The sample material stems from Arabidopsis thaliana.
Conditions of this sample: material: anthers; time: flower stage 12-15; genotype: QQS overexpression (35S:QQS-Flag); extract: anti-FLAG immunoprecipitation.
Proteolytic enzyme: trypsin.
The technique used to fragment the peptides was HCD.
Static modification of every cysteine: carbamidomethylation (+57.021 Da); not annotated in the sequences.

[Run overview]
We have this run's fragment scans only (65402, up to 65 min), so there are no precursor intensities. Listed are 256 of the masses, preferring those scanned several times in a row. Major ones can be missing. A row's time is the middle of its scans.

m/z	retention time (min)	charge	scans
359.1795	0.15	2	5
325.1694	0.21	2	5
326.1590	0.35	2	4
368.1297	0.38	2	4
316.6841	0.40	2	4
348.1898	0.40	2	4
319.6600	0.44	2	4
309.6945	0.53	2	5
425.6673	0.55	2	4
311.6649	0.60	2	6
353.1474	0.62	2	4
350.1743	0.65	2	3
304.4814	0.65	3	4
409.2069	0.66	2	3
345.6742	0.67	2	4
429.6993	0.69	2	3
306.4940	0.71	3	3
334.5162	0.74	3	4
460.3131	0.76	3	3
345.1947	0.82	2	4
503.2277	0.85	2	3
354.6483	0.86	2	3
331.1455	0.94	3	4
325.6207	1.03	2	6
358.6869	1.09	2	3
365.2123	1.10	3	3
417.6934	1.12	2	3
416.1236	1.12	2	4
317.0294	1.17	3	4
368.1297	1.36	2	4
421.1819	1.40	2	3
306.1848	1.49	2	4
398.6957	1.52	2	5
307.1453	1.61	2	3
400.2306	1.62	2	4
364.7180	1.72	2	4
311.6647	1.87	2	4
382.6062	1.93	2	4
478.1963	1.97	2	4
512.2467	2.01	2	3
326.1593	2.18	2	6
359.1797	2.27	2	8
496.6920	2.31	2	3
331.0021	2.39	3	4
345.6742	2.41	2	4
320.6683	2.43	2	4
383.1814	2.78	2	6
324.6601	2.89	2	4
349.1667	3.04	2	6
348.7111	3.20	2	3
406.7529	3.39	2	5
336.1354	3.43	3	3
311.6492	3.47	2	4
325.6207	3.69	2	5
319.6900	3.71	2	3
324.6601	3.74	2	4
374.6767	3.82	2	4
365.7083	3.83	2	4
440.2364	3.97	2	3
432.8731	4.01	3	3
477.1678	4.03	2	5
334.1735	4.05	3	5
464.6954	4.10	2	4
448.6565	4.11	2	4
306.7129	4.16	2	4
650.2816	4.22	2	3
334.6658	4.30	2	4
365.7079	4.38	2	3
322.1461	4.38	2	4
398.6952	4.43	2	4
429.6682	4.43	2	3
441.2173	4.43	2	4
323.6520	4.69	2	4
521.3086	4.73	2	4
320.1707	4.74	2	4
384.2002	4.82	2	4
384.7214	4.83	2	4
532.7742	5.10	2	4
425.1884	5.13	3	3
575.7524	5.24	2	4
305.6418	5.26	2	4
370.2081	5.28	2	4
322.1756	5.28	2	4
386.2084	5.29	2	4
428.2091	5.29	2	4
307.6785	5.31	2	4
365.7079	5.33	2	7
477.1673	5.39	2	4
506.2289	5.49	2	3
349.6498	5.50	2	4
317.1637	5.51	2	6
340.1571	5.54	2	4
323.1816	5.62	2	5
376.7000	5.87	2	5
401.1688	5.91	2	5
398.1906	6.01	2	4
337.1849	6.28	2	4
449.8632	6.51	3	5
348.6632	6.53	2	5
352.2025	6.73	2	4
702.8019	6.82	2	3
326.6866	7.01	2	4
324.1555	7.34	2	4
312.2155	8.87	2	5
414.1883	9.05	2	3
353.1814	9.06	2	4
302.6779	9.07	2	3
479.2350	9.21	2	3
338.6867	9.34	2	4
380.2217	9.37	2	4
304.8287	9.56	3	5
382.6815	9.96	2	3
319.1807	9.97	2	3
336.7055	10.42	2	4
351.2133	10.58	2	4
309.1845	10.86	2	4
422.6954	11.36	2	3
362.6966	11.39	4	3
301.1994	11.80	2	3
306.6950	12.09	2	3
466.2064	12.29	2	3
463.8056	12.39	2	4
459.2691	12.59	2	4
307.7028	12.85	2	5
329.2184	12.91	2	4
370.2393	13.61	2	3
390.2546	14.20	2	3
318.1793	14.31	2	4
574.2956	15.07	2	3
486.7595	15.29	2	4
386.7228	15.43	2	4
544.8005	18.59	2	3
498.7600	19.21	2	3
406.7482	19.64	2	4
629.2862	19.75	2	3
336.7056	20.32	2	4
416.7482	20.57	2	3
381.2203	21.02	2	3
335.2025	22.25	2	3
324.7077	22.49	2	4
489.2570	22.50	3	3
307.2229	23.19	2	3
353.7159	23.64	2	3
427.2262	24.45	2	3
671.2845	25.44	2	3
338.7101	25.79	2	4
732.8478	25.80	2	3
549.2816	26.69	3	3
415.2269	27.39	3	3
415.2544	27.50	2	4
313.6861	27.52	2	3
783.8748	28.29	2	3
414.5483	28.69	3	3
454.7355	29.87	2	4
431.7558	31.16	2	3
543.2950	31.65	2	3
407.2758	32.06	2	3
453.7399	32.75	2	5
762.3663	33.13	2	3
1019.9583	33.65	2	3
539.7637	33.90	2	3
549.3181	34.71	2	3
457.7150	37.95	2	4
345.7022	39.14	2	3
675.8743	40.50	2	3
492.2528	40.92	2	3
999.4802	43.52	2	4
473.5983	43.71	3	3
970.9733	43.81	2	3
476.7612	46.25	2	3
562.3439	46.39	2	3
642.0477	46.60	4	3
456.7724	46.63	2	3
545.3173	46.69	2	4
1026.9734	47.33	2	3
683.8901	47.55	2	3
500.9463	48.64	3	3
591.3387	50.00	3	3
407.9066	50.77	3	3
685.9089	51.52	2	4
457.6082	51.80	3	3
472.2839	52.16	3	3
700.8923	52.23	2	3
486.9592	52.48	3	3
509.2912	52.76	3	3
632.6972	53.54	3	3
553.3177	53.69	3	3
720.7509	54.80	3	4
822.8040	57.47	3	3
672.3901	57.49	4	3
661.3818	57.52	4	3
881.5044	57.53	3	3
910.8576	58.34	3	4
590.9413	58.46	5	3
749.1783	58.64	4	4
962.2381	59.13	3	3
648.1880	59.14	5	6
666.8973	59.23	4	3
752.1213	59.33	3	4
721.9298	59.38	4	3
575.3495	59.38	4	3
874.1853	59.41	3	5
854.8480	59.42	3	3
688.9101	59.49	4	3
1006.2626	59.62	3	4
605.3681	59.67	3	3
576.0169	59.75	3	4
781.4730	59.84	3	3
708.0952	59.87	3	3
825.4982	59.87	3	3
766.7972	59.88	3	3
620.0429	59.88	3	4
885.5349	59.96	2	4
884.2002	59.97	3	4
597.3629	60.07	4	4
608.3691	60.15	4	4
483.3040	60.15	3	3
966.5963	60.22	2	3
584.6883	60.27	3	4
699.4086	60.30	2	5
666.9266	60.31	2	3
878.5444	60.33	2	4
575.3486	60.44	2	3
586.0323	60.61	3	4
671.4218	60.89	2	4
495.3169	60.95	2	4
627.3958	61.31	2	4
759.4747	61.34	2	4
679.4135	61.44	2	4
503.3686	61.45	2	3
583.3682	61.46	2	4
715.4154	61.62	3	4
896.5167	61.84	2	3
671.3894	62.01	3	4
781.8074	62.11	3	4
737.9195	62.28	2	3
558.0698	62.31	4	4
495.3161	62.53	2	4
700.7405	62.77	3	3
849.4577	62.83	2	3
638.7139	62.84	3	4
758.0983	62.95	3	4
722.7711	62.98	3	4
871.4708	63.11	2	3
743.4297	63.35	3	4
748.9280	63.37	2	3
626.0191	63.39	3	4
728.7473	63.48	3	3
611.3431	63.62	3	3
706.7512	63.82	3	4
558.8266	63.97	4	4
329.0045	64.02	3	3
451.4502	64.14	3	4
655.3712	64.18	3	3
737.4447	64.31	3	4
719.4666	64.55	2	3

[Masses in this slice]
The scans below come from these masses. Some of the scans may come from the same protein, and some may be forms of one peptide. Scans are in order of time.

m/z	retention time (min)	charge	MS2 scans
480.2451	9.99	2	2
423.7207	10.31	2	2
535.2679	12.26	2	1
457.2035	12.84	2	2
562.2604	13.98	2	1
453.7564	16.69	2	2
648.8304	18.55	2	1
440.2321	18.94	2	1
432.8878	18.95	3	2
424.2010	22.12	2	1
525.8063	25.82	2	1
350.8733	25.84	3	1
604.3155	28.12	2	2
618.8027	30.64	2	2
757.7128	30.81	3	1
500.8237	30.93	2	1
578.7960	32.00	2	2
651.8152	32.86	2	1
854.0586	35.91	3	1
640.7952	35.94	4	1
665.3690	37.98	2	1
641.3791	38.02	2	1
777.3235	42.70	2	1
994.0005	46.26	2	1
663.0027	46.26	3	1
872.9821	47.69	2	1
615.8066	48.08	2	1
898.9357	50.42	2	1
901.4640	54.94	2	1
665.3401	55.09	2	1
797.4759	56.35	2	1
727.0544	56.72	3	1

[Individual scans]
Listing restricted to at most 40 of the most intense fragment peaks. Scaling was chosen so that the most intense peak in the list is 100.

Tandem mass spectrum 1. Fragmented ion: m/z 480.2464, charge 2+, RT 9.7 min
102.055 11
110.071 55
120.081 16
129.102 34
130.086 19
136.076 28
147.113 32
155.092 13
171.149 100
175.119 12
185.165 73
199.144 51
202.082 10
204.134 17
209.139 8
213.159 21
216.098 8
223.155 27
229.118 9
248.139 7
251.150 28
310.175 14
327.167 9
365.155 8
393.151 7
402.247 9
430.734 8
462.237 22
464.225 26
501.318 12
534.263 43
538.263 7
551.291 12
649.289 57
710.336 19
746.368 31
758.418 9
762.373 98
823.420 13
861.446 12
Best candidate: SNEQVNLR [90%]
Peak annotations: immonium E at 102.055 | y1 at 175.119 | b2 at 202.082 | y3 at 402.247 | y4 at 501.318 | y6 at 758.418

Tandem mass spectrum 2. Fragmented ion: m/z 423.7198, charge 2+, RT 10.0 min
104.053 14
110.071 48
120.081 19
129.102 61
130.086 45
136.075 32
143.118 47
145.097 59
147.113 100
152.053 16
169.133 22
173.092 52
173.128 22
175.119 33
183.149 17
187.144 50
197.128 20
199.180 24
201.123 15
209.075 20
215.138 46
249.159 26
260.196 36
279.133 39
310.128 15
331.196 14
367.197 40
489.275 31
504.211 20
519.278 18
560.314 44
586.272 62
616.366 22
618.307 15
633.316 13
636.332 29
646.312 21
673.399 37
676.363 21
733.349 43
Best candidate: LSDENLR [40%]; alternatively LSENDLR [15%]; alternatively LSNGNDVK [10%]
Peak annotations, assuming the first: a2 at 173.128 | y1 at 175.119 | b2 at 201.123 | y5 at 646.312 | y6 at 733.349

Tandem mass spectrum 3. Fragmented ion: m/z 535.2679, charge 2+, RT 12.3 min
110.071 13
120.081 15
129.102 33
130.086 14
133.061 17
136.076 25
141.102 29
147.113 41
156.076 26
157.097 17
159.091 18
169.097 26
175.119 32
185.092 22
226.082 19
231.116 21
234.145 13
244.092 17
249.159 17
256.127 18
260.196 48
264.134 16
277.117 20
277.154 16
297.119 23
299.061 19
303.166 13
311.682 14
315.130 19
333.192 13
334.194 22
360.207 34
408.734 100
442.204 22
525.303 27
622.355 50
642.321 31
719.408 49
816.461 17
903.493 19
Best candidate: ENAITVGTQH [99%]
Peak annotations: immonium H at 110.071 | y1 at 156.076 | b2-H2O at 226.082 | b2 at 244.092 | b3-H2O at 297.119 | b3 at 315.130 | y4 at 442.204 | y6 at 642.321

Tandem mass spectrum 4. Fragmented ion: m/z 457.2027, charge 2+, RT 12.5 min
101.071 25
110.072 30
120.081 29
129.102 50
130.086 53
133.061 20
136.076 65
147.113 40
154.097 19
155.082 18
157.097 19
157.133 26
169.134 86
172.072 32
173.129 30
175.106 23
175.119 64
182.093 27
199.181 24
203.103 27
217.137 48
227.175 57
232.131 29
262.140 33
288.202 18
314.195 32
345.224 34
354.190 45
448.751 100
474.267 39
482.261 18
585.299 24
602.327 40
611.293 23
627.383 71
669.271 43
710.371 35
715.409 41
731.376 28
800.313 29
Best candidate: LMDYEDK [95%]
Peak annotations: y1-H2O at 129.102 | y1-NH3 at 130.086 | immonium Y at 136.076 | y1 at 147.113 | a2 at 217.137 | y2 at 262.140 | y5 at 669.271 | y6 at 800.313

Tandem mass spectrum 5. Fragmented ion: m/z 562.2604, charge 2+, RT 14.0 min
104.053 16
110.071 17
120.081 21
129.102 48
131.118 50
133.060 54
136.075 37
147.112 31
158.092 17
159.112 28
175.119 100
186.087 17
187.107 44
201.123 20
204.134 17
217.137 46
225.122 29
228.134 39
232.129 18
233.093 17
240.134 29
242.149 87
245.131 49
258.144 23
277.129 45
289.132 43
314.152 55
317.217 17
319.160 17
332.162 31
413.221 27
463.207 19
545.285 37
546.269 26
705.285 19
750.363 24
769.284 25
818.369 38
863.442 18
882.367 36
Best candidate: LQLAEDCM[Oxidation]K [90%]
Peak annotations: immonium M at 104.053 | y1-H2O at 129.102 | y1 at 147.112 | b2-NH3 at 225.122 | b2 at 242.149 | y6-CH4SO at 705.285 | y6 at 769.284 | y7-CH4SO at 818.369 | y7 at 882.367

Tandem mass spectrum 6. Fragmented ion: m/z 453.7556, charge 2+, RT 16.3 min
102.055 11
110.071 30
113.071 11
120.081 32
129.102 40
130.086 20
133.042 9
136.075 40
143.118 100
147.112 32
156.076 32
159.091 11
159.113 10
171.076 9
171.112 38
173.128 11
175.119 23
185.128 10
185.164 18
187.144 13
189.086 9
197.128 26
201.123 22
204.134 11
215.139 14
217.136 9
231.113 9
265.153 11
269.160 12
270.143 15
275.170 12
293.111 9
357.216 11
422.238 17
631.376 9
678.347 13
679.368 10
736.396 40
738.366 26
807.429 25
Best candidate: VAGSAVFGAK [99%]
Peak annotations: immonium F at 120.081 | y1-H2O at 129.102 | y1-NH3 at 130.086 | a2 at 143.118 | y1 at 147.112 | b2 at 171.112 | y2-NH3 at 201.123 | y3 at 275.170 | y4 at 422.238 | y7 at 679.368 | y8 at 736.396 | y9 at 807.429

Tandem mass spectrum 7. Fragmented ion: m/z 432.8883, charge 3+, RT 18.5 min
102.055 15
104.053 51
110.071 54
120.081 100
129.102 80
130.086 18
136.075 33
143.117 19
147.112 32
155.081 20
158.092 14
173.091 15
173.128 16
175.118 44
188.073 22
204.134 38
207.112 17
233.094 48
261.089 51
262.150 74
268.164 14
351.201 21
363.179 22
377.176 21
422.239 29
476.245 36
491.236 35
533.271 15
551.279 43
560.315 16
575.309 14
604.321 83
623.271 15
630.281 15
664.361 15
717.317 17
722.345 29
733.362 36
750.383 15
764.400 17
Best candidate: AGHIEDVVVDSR [99%]
Peak annotations: immonium E at 102.055 | immonium H at 110.071 | y1-NH3 at 158.092 | y1 at 175.118 | y2 at 262.150 | y3 at 377.176 | y4 at 476.245 | y5 at 575.309 | b6 at 623.271 | b7 at 722.345

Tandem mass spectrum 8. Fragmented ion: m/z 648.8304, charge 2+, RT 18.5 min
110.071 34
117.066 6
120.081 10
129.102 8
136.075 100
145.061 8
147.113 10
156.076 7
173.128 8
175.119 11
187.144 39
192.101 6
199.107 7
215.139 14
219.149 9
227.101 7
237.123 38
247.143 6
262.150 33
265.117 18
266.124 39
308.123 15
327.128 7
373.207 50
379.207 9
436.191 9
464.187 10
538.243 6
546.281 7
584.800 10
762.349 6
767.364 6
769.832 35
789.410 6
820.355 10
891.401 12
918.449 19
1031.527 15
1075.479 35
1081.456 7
Best candidate: AGHIEDVVVDSR [99%]
Peak annotations: immonium H at 110.071 | y1 at 175.119 | y2 at 262.150 | b3 at 266.124 | b4 at 379.207 | y10^2+ at 584.800 | y7 at 789.410 | y8 at 918.449 | y9 at 1031.527

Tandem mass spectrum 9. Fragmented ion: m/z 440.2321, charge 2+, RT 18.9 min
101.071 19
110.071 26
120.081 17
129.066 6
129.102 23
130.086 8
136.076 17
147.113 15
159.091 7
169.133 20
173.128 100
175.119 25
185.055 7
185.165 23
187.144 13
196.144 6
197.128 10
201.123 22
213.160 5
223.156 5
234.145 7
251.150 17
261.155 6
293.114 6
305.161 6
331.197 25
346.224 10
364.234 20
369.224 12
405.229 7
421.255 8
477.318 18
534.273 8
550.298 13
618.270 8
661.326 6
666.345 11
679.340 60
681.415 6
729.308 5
Best candidate: TVEEVFR [95%]
Peak annotations: immonium F at 120.081 | a2 at 173.128 | y1 at 175.119 | b2 at 201.123 | y2-NH3 at 305.161 | y3 at 421.255 | y4 at 550.298 | y5-H2O at 661.326 | y5 at 679.340

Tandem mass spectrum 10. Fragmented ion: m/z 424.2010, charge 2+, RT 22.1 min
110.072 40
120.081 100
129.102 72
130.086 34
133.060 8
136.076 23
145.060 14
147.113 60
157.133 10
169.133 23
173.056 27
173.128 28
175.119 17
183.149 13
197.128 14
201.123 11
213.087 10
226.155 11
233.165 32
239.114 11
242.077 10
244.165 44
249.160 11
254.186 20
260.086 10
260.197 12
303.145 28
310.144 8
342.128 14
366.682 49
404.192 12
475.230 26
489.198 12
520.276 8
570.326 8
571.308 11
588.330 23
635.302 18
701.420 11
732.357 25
Best candidate: DGSLATHF [99%]
Peak annotations: immonium H at 110.072 | immonium F at 120.081 | a2 at 145.060 | b2 at 173.056 | b3-H2O at 242.077 | b3 at 260.086 | y2 at 303.145 | y7^2+ at 366.682 | y3 at 404.192 | y4 at 475.230 | y7 at 732.357

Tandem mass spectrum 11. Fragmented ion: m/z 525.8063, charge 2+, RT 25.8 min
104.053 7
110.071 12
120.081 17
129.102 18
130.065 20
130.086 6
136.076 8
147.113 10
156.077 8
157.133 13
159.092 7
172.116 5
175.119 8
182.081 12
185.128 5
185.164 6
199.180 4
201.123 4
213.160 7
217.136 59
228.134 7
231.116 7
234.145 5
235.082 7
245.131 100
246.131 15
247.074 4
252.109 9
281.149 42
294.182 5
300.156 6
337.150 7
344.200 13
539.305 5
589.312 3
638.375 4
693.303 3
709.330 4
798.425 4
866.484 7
Best candidate: ALDIHNVLR [90%]
Peak annotations: immonium H at 110.071 | a2 at 157.133 | y1 at 175.119 | b2 at 185.128 | b3 at 300.156 | y5 at 638.375 | y7 at 866.484

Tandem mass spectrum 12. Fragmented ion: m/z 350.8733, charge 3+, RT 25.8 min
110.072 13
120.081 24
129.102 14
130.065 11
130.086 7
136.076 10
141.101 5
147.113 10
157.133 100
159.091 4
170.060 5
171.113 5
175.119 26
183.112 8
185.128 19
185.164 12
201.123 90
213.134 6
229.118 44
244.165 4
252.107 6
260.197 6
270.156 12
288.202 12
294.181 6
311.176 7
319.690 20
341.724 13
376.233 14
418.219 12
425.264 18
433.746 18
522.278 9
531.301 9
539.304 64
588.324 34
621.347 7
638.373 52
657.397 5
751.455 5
Same neutral mass as scan 11, at another charge and at about the same time. Recurring here: scan 11's b2, y1 and y5.
Best candidate: ALDIHNVLR [99%]
Peak annotations: immonium H at 110.072 | a2 at 157.133 | y1 at 175.119 | b2 at 185.128 | y2 at 288.202 | y5-NH3^2+ at 311.176 | y5^2+ at 319.690 | y6^2+ at 376.233 | y7^2+ at 433.746 | y5-NH3 at 621.347 | y5 at 638.373 | y6 at 751.455

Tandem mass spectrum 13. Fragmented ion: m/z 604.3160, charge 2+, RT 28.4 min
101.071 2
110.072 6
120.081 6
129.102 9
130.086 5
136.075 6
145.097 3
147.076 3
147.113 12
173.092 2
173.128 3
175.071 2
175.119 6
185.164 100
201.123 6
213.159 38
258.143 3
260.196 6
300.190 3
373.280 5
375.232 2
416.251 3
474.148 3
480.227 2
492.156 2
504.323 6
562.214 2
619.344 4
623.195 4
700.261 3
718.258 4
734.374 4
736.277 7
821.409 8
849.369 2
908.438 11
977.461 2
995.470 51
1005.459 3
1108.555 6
Best candidate: VLSSSDDMLIK [99%]
Peak annotations: y1-H2O at 129.102 | y1-NH3 at 130.086 | int SS-CO at 147.076 | y1 at 147.113 | int LS-CO at 173.128 | int SS at 175.071 | a2 at 185.164 | int LS at 201.123 | b2 at 213.159 | y2 at 260.196 | b3 at 300.190 | y3 at 373.280 | y4 at 504.323 | y5 at 619.344 | y6 at 734.374 | y7 at 821.409 | y8 at 908.438 | y9-H2O at 977.461 | y9 at 995.470 | y10 at 1108.555

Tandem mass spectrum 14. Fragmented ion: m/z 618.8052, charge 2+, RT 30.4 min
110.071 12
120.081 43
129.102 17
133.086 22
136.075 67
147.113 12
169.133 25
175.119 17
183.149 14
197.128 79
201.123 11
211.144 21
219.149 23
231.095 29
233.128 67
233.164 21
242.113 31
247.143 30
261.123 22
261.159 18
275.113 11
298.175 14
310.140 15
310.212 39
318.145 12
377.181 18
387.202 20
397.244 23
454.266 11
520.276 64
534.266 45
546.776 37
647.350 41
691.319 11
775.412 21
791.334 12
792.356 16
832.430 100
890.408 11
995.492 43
Best candidate: SGPYGQIFRPD [99%]
Peak annotations: immonium F at 120.081 | immonium Y at 136.075 | y2 at 231.095 | int PY-CO at 233.128 | int IF-CO at 233.164 | b3 at 242.113 | int PY at 261.123 | int IF at 261.159 | int GPY at 318.145 | y3 at 387.202 | y4 at 534.266 | y9^2+ at 546.776 | y5 at 647.350 | y6 at 775.412 | y7 at 832.430 | y8 at 995.492

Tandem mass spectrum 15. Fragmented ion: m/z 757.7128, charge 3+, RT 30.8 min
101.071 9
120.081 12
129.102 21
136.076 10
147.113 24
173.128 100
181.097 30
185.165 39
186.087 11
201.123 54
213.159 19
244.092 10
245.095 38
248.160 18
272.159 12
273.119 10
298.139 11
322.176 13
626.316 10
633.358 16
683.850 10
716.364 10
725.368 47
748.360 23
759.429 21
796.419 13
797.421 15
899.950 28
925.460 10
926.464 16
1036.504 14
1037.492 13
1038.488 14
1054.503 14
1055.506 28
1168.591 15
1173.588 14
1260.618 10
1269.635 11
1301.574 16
Best candidate: TVANSPEALQSPHSSESAFALK [90%]
Peak annotations: immonium Q at 101.071 | immonium F at 120.081 | y1-H2O at 129.102 | y1 at 147.113 | a2 at 173.128 | b2 at 201.123 | b3 at 272.159 | int ANS at 273.119 | int PEA at 298.139 | int PEALQS at 626.316 | y17^2+ at 899.950 | b21-NH3^2+ at 1054.503 | y11 at 1173.588 | y12 at 1260.618

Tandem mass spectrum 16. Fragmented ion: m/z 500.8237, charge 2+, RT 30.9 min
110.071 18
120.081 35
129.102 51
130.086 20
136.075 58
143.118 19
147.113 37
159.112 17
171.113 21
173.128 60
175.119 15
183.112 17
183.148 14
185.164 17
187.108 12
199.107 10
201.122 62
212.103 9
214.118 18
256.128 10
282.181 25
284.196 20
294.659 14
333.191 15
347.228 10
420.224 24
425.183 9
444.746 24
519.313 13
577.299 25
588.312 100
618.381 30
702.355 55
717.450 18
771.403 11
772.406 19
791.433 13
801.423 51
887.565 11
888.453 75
Best candidate: LGLVVATTVK [99%]
Peak annotations: y1-H2O at 129.102 | y1-NH3 at 130.086 | a2 at 143.118 | y1 at 147.113 | b2 at 171.113 | b3 at 284.196 | y3 at 347.228 | y5 at 519.313 | y6 at 618.381 | y7 at 717.450

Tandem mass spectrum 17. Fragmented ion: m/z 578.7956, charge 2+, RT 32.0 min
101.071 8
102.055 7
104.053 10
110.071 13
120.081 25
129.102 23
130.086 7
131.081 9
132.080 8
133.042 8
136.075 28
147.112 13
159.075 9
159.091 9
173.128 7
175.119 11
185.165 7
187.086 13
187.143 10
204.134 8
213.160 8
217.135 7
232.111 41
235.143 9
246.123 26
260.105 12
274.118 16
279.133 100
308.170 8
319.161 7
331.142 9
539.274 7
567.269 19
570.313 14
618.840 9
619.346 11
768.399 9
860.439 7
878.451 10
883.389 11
Best candidate: CVAVHPTLPY [55%]
Peak annotations: immonium H at 110.071 | a1 at 133.042 | immonium Y at 136.075 | a2 at 232.111 | b2 at 260.105 | y2 at 279.133 | int AVH at 308.170 | b3 at 331.142 | a5 at 539.274 | b5 at 567.269 | b8-H2O at 860.439 | b8 at 878.451

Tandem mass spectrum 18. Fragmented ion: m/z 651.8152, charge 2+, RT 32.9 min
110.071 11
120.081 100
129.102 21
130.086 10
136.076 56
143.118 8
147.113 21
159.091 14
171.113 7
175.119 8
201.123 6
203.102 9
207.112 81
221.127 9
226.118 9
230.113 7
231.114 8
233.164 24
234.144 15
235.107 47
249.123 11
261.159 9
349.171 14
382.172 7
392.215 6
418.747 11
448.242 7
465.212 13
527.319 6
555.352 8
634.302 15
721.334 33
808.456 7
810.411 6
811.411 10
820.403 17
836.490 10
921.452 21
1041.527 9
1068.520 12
Best candidate: SFFTVSGEVDSK [99%]
Peak annotations: immonium F at 120.081 | y1-H2O at 129.102 | y1-NH3 at 130.086 | y1 at 147.113 | int TV at 201.123 | a2 at 207.112 | int FT-CO at 221.127 | int FT-H2O at 231.114 | y2 at 234.144 | b2 at 235.107 | int FT at 249.123 | y3 at 349.171 | b3 at 382.172 | y4 at 448.242 | b4-H2O at 465.212 | y6 at 634.302 | y7 at 721.334 | y8 at 820.403 | y9 at 921.452 | y10 at 1068.520

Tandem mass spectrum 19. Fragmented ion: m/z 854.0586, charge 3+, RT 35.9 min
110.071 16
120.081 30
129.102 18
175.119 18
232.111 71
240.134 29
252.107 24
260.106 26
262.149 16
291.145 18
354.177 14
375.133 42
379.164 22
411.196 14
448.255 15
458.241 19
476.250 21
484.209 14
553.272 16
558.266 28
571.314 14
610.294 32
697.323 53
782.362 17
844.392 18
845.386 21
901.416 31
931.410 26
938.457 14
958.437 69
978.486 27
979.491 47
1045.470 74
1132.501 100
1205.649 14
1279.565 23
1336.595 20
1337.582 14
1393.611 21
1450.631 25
Best candidate: CVDYFTGGDKPYLITGSDDHTAK [60%]
Peak annotations: immonium H at 110.071 | immonium F at 120.081 | y1-H2O at 129.102 | a2 at 232.111 | b2 at 260.106 | b3 at 375.133 | y5-H2O at 553.272 | y9 at 931.410 | y18^2+ at 938.457

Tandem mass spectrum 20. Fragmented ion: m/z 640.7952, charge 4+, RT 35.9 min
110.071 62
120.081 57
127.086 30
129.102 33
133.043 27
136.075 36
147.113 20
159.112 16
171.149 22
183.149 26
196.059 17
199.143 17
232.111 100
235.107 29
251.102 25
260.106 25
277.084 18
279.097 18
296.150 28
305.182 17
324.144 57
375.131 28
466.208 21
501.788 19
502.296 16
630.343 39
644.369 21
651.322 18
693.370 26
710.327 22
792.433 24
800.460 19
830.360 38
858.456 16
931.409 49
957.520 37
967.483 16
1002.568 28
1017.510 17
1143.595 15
Best candidate: CVDYFTGGDKPYLITGSDDHTAK [60%]
Peak annotations: immonium H at 110.071 | immonium F at 120.081 | y1-H2O at 129.102 | a1 at 133.043 | immonium Y at 136.075 | y1 at 147.113 | a2 at 232.111 | int DY-CO at 251.102 | b2 at 260.106 | int DY at 279.097 | b3 at 375.131 | y9^2+ at 466.208 | y8 at 830.360 | y9 at 931.409

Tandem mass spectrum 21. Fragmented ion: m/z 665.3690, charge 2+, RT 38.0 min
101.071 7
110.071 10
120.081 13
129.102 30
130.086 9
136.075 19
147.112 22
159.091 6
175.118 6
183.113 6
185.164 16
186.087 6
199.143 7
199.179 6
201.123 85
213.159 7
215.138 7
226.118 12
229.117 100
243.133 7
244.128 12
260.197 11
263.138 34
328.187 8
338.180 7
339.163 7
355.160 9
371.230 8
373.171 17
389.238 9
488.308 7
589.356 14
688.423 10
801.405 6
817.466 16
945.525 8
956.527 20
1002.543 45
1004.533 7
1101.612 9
Best candidate: DLVGQEVTVELK [99%]
Peak annotations: immonium Q at 101.071 | y1-H2O at 129.102 | y1-NH3 at 130.086 | y1 at 147.112 | int LV-CO at 185.164 | int GQ at 186.087 | a2 at 201.123 | int LV at 213.159 | int EL-CO at 215.138 | b2 at 229.117 | int EL at 243.133 | y2 at 260.197 | b3 at 328.187 | y3-H2O at 371.230 | y3 at 389.238 | y4 at 488.308 | y5 at 589.356 | y6 at 688.423 | y7 at 817.466 | y8 at 945.525 | y9 at 1002.543 | y10 at 1101.612

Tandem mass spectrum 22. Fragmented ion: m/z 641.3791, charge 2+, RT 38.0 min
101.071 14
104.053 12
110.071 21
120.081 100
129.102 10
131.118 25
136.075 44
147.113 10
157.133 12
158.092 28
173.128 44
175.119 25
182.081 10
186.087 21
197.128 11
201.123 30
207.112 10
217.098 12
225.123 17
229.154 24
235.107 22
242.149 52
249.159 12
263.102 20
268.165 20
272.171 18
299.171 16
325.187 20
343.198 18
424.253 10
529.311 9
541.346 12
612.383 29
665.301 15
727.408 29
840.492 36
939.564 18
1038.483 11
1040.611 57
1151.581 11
Best candidate: IQTVIDAGVIPR [99%]
Peak annotations: immonium Q at 101.071 | y1-NH3 at 158.092 | int TV-CO at 173.128 | y1 at 175.119 | int TV at 201.123 | b2-NH3 at 225.123 | b2 at 242.149 | y2 at 272.171 | b3-H2O at 325.187 | b3 at 343.198 | b4-H2O at 424.253 | y5 at 541.346 | y6 at 612.383 | y7 at 727.408 | y8 at 840.492 | y9 at 939.564 | y10 at 1040.611

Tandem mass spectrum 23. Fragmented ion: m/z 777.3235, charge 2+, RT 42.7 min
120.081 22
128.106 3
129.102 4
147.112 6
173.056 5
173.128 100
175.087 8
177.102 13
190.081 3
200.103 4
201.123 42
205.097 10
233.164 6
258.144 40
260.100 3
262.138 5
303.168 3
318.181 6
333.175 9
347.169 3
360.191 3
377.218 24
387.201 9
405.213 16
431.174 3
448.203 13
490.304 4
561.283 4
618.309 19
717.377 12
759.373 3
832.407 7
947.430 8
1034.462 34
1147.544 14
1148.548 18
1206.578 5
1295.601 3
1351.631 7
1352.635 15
Best candidate: not identified
Part of the spectrum fits: SIGFISDDVGLDADK, charge 2, m/z 776.38; its peaks: y1 at 147.112 | b2 at 201.123 | b3 at 258.144 | y2 at 262.138 | y3 at 333.175 | b4 at 405.213 | y4 at 448.203 | y6 at 618.309 | y7 at 717.377 | y8 at 832.407 | y9 at 947.430 | y10 at 1034.462 | y11 at 1147.544 | y13 at 1351.631

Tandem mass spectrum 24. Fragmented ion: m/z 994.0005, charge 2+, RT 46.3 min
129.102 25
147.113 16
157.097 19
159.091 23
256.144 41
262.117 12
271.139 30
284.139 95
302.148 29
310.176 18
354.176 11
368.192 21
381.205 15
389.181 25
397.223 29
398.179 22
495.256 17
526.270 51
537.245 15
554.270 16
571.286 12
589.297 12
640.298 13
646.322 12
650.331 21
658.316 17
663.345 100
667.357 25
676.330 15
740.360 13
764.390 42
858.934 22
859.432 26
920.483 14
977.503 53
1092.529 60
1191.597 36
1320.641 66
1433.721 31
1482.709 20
Best candidate: GVNPWIEVDGGVTPANAYK [99%]
Peak annotations: a2 at 129.102 | y1 at 147.113 | b2 at 157.097 | immonium W at 159.091 | int PW-CO at 256.144 | b3 at 271.139 | int PW at 284.139 | y2 at 310.176 | int PANA at 354.176 | b4 at 368.192 | int PWI at 397.223 | int NPW at 398.179 | y4 at 495.256 | b5-NH3 at 537.245 | b5 at 554.270 | y6-NH3 at 646.322 | b6-NH3 at 650.331 | y6 at 663.345 | b6 at 667.357 | int PWIEVD at 740.360 | y7 at 764.390 | y16^2+ at 858.934 | y16^2+ isotope at 859.432 | y9 at 920.483 | y10 at 977.503 | y11 at 1092.529 | y12 at 1191.597 | y13 at 1320.641 | y14 at 1433.721

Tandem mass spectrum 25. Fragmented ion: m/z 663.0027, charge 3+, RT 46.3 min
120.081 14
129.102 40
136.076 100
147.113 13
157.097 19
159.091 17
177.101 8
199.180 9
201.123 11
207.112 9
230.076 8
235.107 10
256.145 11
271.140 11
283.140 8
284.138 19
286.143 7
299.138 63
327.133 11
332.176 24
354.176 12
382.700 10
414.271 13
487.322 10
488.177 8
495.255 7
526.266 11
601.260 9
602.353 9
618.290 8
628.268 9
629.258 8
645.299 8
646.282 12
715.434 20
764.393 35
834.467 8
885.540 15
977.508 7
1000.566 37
The same neutral mass as scan 24, at another charge and at about the same time. Shared peaks include that scan's b2, b3, y1, y4, y7 and y10.
Best candidate: GVNPWIEVDGGVTPANAYK [90%]
Peak annotations: a2 at 129.102 | immonium Y at 136.076 | y1 at 147.113 | b2 at 157.097 | immonium W at 159.091 | int VT at 201.123 | int AY-CO at 207.112 | int DGG at 230.076 | int AY at 235.107 | int PW-CO at 256.145 | b3 at 271.140 | int PAN at 283.140 | int PW at 284.138 | y6^2+ at 332.176 | int PANA at 354.176 | y7^2+ at 382.700 | y4 at 495.255 | int PWIE at 526.266 | y7 at 764.393 | y10 at 977.508

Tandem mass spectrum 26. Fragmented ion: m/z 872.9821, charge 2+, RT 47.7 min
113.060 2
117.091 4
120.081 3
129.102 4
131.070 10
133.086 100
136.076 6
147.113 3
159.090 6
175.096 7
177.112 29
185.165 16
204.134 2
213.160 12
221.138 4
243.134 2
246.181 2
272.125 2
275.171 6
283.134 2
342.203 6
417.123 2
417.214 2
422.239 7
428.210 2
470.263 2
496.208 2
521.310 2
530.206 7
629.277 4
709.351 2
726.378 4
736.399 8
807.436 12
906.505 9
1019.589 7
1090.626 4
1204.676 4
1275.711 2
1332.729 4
Against scan 6, the neutral mass is about 838.45 Da heavier. Recurring here: scan 6's y1, y3, y4, y8 and y9.
Best candidate: VIEAGANALVAGSAVFGAK [99%]
Peak annotations: immonium F at 120.081 | y1-H2O at 129.102 | y1 at 147.113 | a2 at 185.165 | b2 at 213.160 | y3 at 275.171 | b3 at 342.203 | y4 at 422.239 | b5 at 470.263 | y5 at 521.310 | b8-NH3 at 709.351 | b8 at 726.378 | y8 at 736.399 | y9 at 807.436 | y10 at 906.505 | y11 at 1019.589 | y12 at 1090.626 | y13 at 1204.676 | y14 at 1275.711 | y15 at 1332.729

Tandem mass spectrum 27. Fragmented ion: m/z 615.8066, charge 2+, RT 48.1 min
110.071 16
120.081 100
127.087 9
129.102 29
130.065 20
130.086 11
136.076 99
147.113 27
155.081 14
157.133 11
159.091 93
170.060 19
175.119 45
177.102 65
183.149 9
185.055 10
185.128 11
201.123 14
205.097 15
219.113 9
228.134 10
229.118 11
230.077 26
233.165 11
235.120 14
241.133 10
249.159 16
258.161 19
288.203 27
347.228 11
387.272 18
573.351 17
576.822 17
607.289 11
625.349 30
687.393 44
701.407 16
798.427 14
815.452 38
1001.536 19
Best candidate: DNWQNWVLR [99%]
Peak annotations: immonium W at 159.091 | y1 at 175.119 | b2 at 230.077 | y2 at 288.203 | y3 at 387.272 | y4 at 573.351 | precursor-NH3^2+ at 607.289 | y5 at 687.393 | y6-NH3 at 798.427 | y6 at 815.452 | y7 at 1001.536

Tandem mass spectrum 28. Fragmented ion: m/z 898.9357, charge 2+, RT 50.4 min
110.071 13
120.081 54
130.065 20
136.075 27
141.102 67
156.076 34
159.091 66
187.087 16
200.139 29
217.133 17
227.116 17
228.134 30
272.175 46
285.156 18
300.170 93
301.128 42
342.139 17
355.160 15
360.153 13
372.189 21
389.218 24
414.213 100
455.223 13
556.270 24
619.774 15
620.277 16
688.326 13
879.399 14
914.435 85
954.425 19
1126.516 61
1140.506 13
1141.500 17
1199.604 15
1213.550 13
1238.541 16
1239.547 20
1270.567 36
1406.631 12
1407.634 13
Best candidate: IWNLGSPDPNFTLDAH [99%]
Peak annotations: immonium H at 110.071 | immonium F at 120.081 | y1 at 156.076 | immonium W at 159.091 | int NL-CO at 200.139 | y2 at 227.116 | int NL at 228.134 | a2 at 272.175 | int NLG at 285.156 | b2 at 300.170 | int WN at 301.128 | y3 at 342.139 | int NLGS at 372.189 | b3 at 414.213 | y4 at 455.223 | y5 at 556.270 | int PNFTLD at 688.326 | y8 at 914.435 | y10 at 1126.516 | y11 at 1213.550 | y12 at 1270.567

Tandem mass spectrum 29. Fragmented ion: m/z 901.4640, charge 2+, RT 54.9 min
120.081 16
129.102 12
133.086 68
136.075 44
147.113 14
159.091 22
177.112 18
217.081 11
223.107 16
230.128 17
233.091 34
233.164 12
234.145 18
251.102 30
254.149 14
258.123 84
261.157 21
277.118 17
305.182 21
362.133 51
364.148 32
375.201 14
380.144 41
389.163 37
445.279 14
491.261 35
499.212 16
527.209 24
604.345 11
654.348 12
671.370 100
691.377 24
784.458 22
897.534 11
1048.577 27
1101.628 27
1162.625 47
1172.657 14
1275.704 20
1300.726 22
Best candidate: YSEFINFPISLWASK [99%]
Peak annotations: immonium F at 120.081 | y1-H2O at 129.102 | immonium Y at 136.075 | y1 at 147.113 | immonium W at 159.091 | int SE at 217.081 | a2 at 223.107 | b2-H2O at 233.091 | y2 at 234.145 | b2 at 251.102 | int EF at 277.118 | y3 at 305.182 | b3-H2O at 362.133 | int SEF at 364.148 | int FIN at 375.201 | b3 at 380.144 | y4 at 491.261 | b4 at 527.209 | y5 at 604.345 | y6 at 691.377 | y9 at 1048.577 | y10 at 1162.625 | y11 at 1275.704
Further peaks fit a co-eluting peptide: WAMLGAAGFIIPEALNK, charge 2, m/z 901.49; its peaks: b2 at 258.123 | y2 at 261.157 | b3 at 389.163 | y4 at 445.279 | y6 at 671.370 | y7 at 784.458 | y8 at 897.534 | y10 at 1101.628 | y13 at 1300.726

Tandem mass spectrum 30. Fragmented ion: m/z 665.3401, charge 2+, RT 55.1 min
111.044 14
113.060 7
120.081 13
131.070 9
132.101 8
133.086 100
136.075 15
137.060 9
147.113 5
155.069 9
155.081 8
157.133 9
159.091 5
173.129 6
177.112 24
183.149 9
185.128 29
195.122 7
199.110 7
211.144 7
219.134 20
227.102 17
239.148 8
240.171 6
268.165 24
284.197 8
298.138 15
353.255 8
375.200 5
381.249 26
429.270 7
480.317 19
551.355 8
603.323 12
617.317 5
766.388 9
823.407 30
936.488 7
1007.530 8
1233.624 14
Best candidate: YSEFINFPISL [70%]
Peak annotations: immonium F at 120.081 | y1 at 132.101 | immonium Y at 136.075 | y2 at 219.134 | y4 at 429.270

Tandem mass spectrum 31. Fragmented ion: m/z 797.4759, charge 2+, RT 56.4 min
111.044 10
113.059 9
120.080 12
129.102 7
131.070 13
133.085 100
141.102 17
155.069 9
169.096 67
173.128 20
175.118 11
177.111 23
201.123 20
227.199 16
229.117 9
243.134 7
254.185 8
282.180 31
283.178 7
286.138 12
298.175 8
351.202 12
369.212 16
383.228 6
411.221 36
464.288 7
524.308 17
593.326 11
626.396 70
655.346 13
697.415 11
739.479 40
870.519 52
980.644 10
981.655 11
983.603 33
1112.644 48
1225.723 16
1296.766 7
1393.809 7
Best candidate: SLPAIELMLPLLQR [99%]
Peak annotations: int PA-CO at 141.102 | int PA at 169.096 | a2 at 173.128 | y1 at 175.118 | b2 at 201.123 | int IE at 243.134 | int LPA at 282.180 | b3 at 298.175 | b4-H2O at 351.202 | b4 at 369.212 | int PAIE at 411.221 | b5-H2O at 464.288 | int PAIEL at 524.308 | b6-H2O at 593.326 | y5 at 626.396 | int PAIELM at 655.346 | y12^2+ at 697.415 | y6 at 739.479 | y7 at 870.519 | y8 at 983.603 | y9 at 1112.644 | y10 at 1225.723 | y11 at 1296.766 | y12 at 1393.809

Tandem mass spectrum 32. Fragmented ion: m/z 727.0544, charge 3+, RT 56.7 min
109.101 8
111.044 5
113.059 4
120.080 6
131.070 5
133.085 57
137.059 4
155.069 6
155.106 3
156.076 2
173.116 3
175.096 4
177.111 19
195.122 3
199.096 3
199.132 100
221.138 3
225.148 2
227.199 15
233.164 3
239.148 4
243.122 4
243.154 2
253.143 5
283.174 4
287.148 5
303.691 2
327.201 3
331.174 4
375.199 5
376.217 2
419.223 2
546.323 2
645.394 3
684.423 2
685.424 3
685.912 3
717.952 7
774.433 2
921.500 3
Best candidate: LFNMVNDLPTIFEVVAGTAK [90%]
Peak annotations: immonium F at 120.080 | a2 at 233.164 | b3 at 375.199 | y4 at 376.217 | y6 at 546.323 | y7 at 645.394 | y8 at 774.433 | y9 at 921.500

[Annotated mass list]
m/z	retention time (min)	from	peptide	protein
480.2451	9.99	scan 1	SNEQVNLR	HEN2
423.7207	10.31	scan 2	LSDENLR (only a guess)	phosphoglucomutase (alpha-D-glucose-1,6-bisphosphate-dependent) (A0A1P8BGI7), if the peptide is right
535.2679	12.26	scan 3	ENAITVGTQH	VDAC3
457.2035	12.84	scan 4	LMDYEDK	HSP90-7
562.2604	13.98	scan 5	LQLAEDCM[Oxidation]K	At3g15980
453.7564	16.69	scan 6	VAGSAVFGAK	RPE
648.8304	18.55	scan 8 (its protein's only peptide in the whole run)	AGHIEDVVVDSR	GNA1 (rests on one peptide)
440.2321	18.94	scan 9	TVEEVFR	AL4 (or a close relative)
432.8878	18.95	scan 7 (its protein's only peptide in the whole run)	AGHIEDVVVDSR	GNA1 (rests on one peptide)
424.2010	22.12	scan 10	DGSLATHF	DUF3700 domain-containing protein (A0A178U6D3)
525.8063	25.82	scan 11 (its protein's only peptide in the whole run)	ALDIHNVLR	RFL1 (rests on one peptide)
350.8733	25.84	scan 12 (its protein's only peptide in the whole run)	ALDIHNVLR	RFL1 (rests on one peptide)
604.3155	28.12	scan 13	VLSSSDDMLIK	At3g15980 (or a close relative)
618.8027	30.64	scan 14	SGPYGQIFRPD	TUBB8 (or a close relative)
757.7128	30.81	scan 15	TVANSPEALQSPHSSESAFALK	DUF3700 domain-containing protein (A0A178U6D3)
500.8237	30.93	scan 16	LGLVVATTVK	phosphoglucomutase (alpha-D-glucose-1,6-bisphosphate-dependent) (A0A1P8BGI7)
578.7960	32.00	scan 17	CVAVHPTLPY (uncertain)	At3g15980 (or a close relative), if the peptide is right
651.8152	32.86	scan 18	SFFTVSGEVDSK	VDAC3
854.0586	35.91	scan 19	CVDYFTGGDKPYLITGSDDHTAK (uncertain)	At3g15980 (or a close relative), if the peptide is right
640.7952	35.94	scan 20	CVDYFTGGDKPYLITGSDDHTAK (uncertain)	At3g15980 (or a close relative), if the peptide is right
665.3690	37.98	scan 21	DLVGQEVTVELK	LSM2
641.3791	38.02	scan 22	IQTVIDAGVIPR	IMPA6
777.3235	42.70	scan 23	no label	-
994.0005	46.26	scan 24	GVNPWIEVDGGVTPANAYK	RPE
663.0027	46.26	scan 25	GVNPWIEVDGGVTPANAYK	RPE
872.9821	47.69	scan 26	VIEAGANALVAGSAVFGAK	RPE
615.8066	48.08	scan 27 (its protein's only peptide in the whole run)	DNWQNWVLR	LARP1C (rests on one peptide)
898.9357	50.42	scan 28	IWNLGSPDPNFTLDAH	At3g15980 (or a close relative)
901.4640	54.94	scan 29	YSEFINFPISLWASK	HSP90-7
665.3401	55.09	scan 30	YSEFINFPISL (uncertain)	HSP90-7, if the peptide is right
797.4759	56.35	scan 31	SLPAIELMLPLLQR	HEN2
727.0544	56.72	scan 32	LFNMVNDLPTIFEVVAGTAK	AL4

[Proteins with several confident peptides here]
- Scans 1 and 31: 2 peptides of DExH-box ATP-dependent RNA helicase DExH10 (HEN2, Q9ZVW2). These scans cover residues 387-400 and 870-877 of its 995 residues.
- Scans 3 and 18: 2 peptides of Mitochondrial outer membrane protein porin 3 (VDAC3, Q9SMX3). These scans cover residues 208-217 and 247-258 of its 274 residues.
- Scans 4 and 29: 2 peptides of Endoplasmin homolog (HSP90-7, Q9STX5). These scans cover residues 272-286 and 610-616 of its 823 residues. Scan 30 may belong here too.
- Scans 5, 13 and 28: 3 peptides of Coatomer subunit beta'-3 (At3g15980, Q8L828). These scans cover residues 114-124, 169-184 and 684-692 of its 909 residues. 2 of the peptides could also come from a close relative. Scans 17, 19 and 20 may belong here too.
- Scans 6, 24, 25 and 26: 3 peptides of Ribulose-5-phosphate-3-epimerase, chloroplastic (RPE, Q9SAU2). These scans cover residues 224-261 of its 281 residues.
- Scans 9 and 32: 2 peptides of PHD finger protein ALFIN-LIKE 4 (AL4, O81488). These scans cover residues 11-17 and 123-142 of its 255 residues. 1 of the peptides could also come from a close relative.
- Scans 10 and 15: 2 peptides of DUF3700 domain-containing protein (At5g43830, A0A178U6D3). These scans cover residues 8-37 of its 251 residues.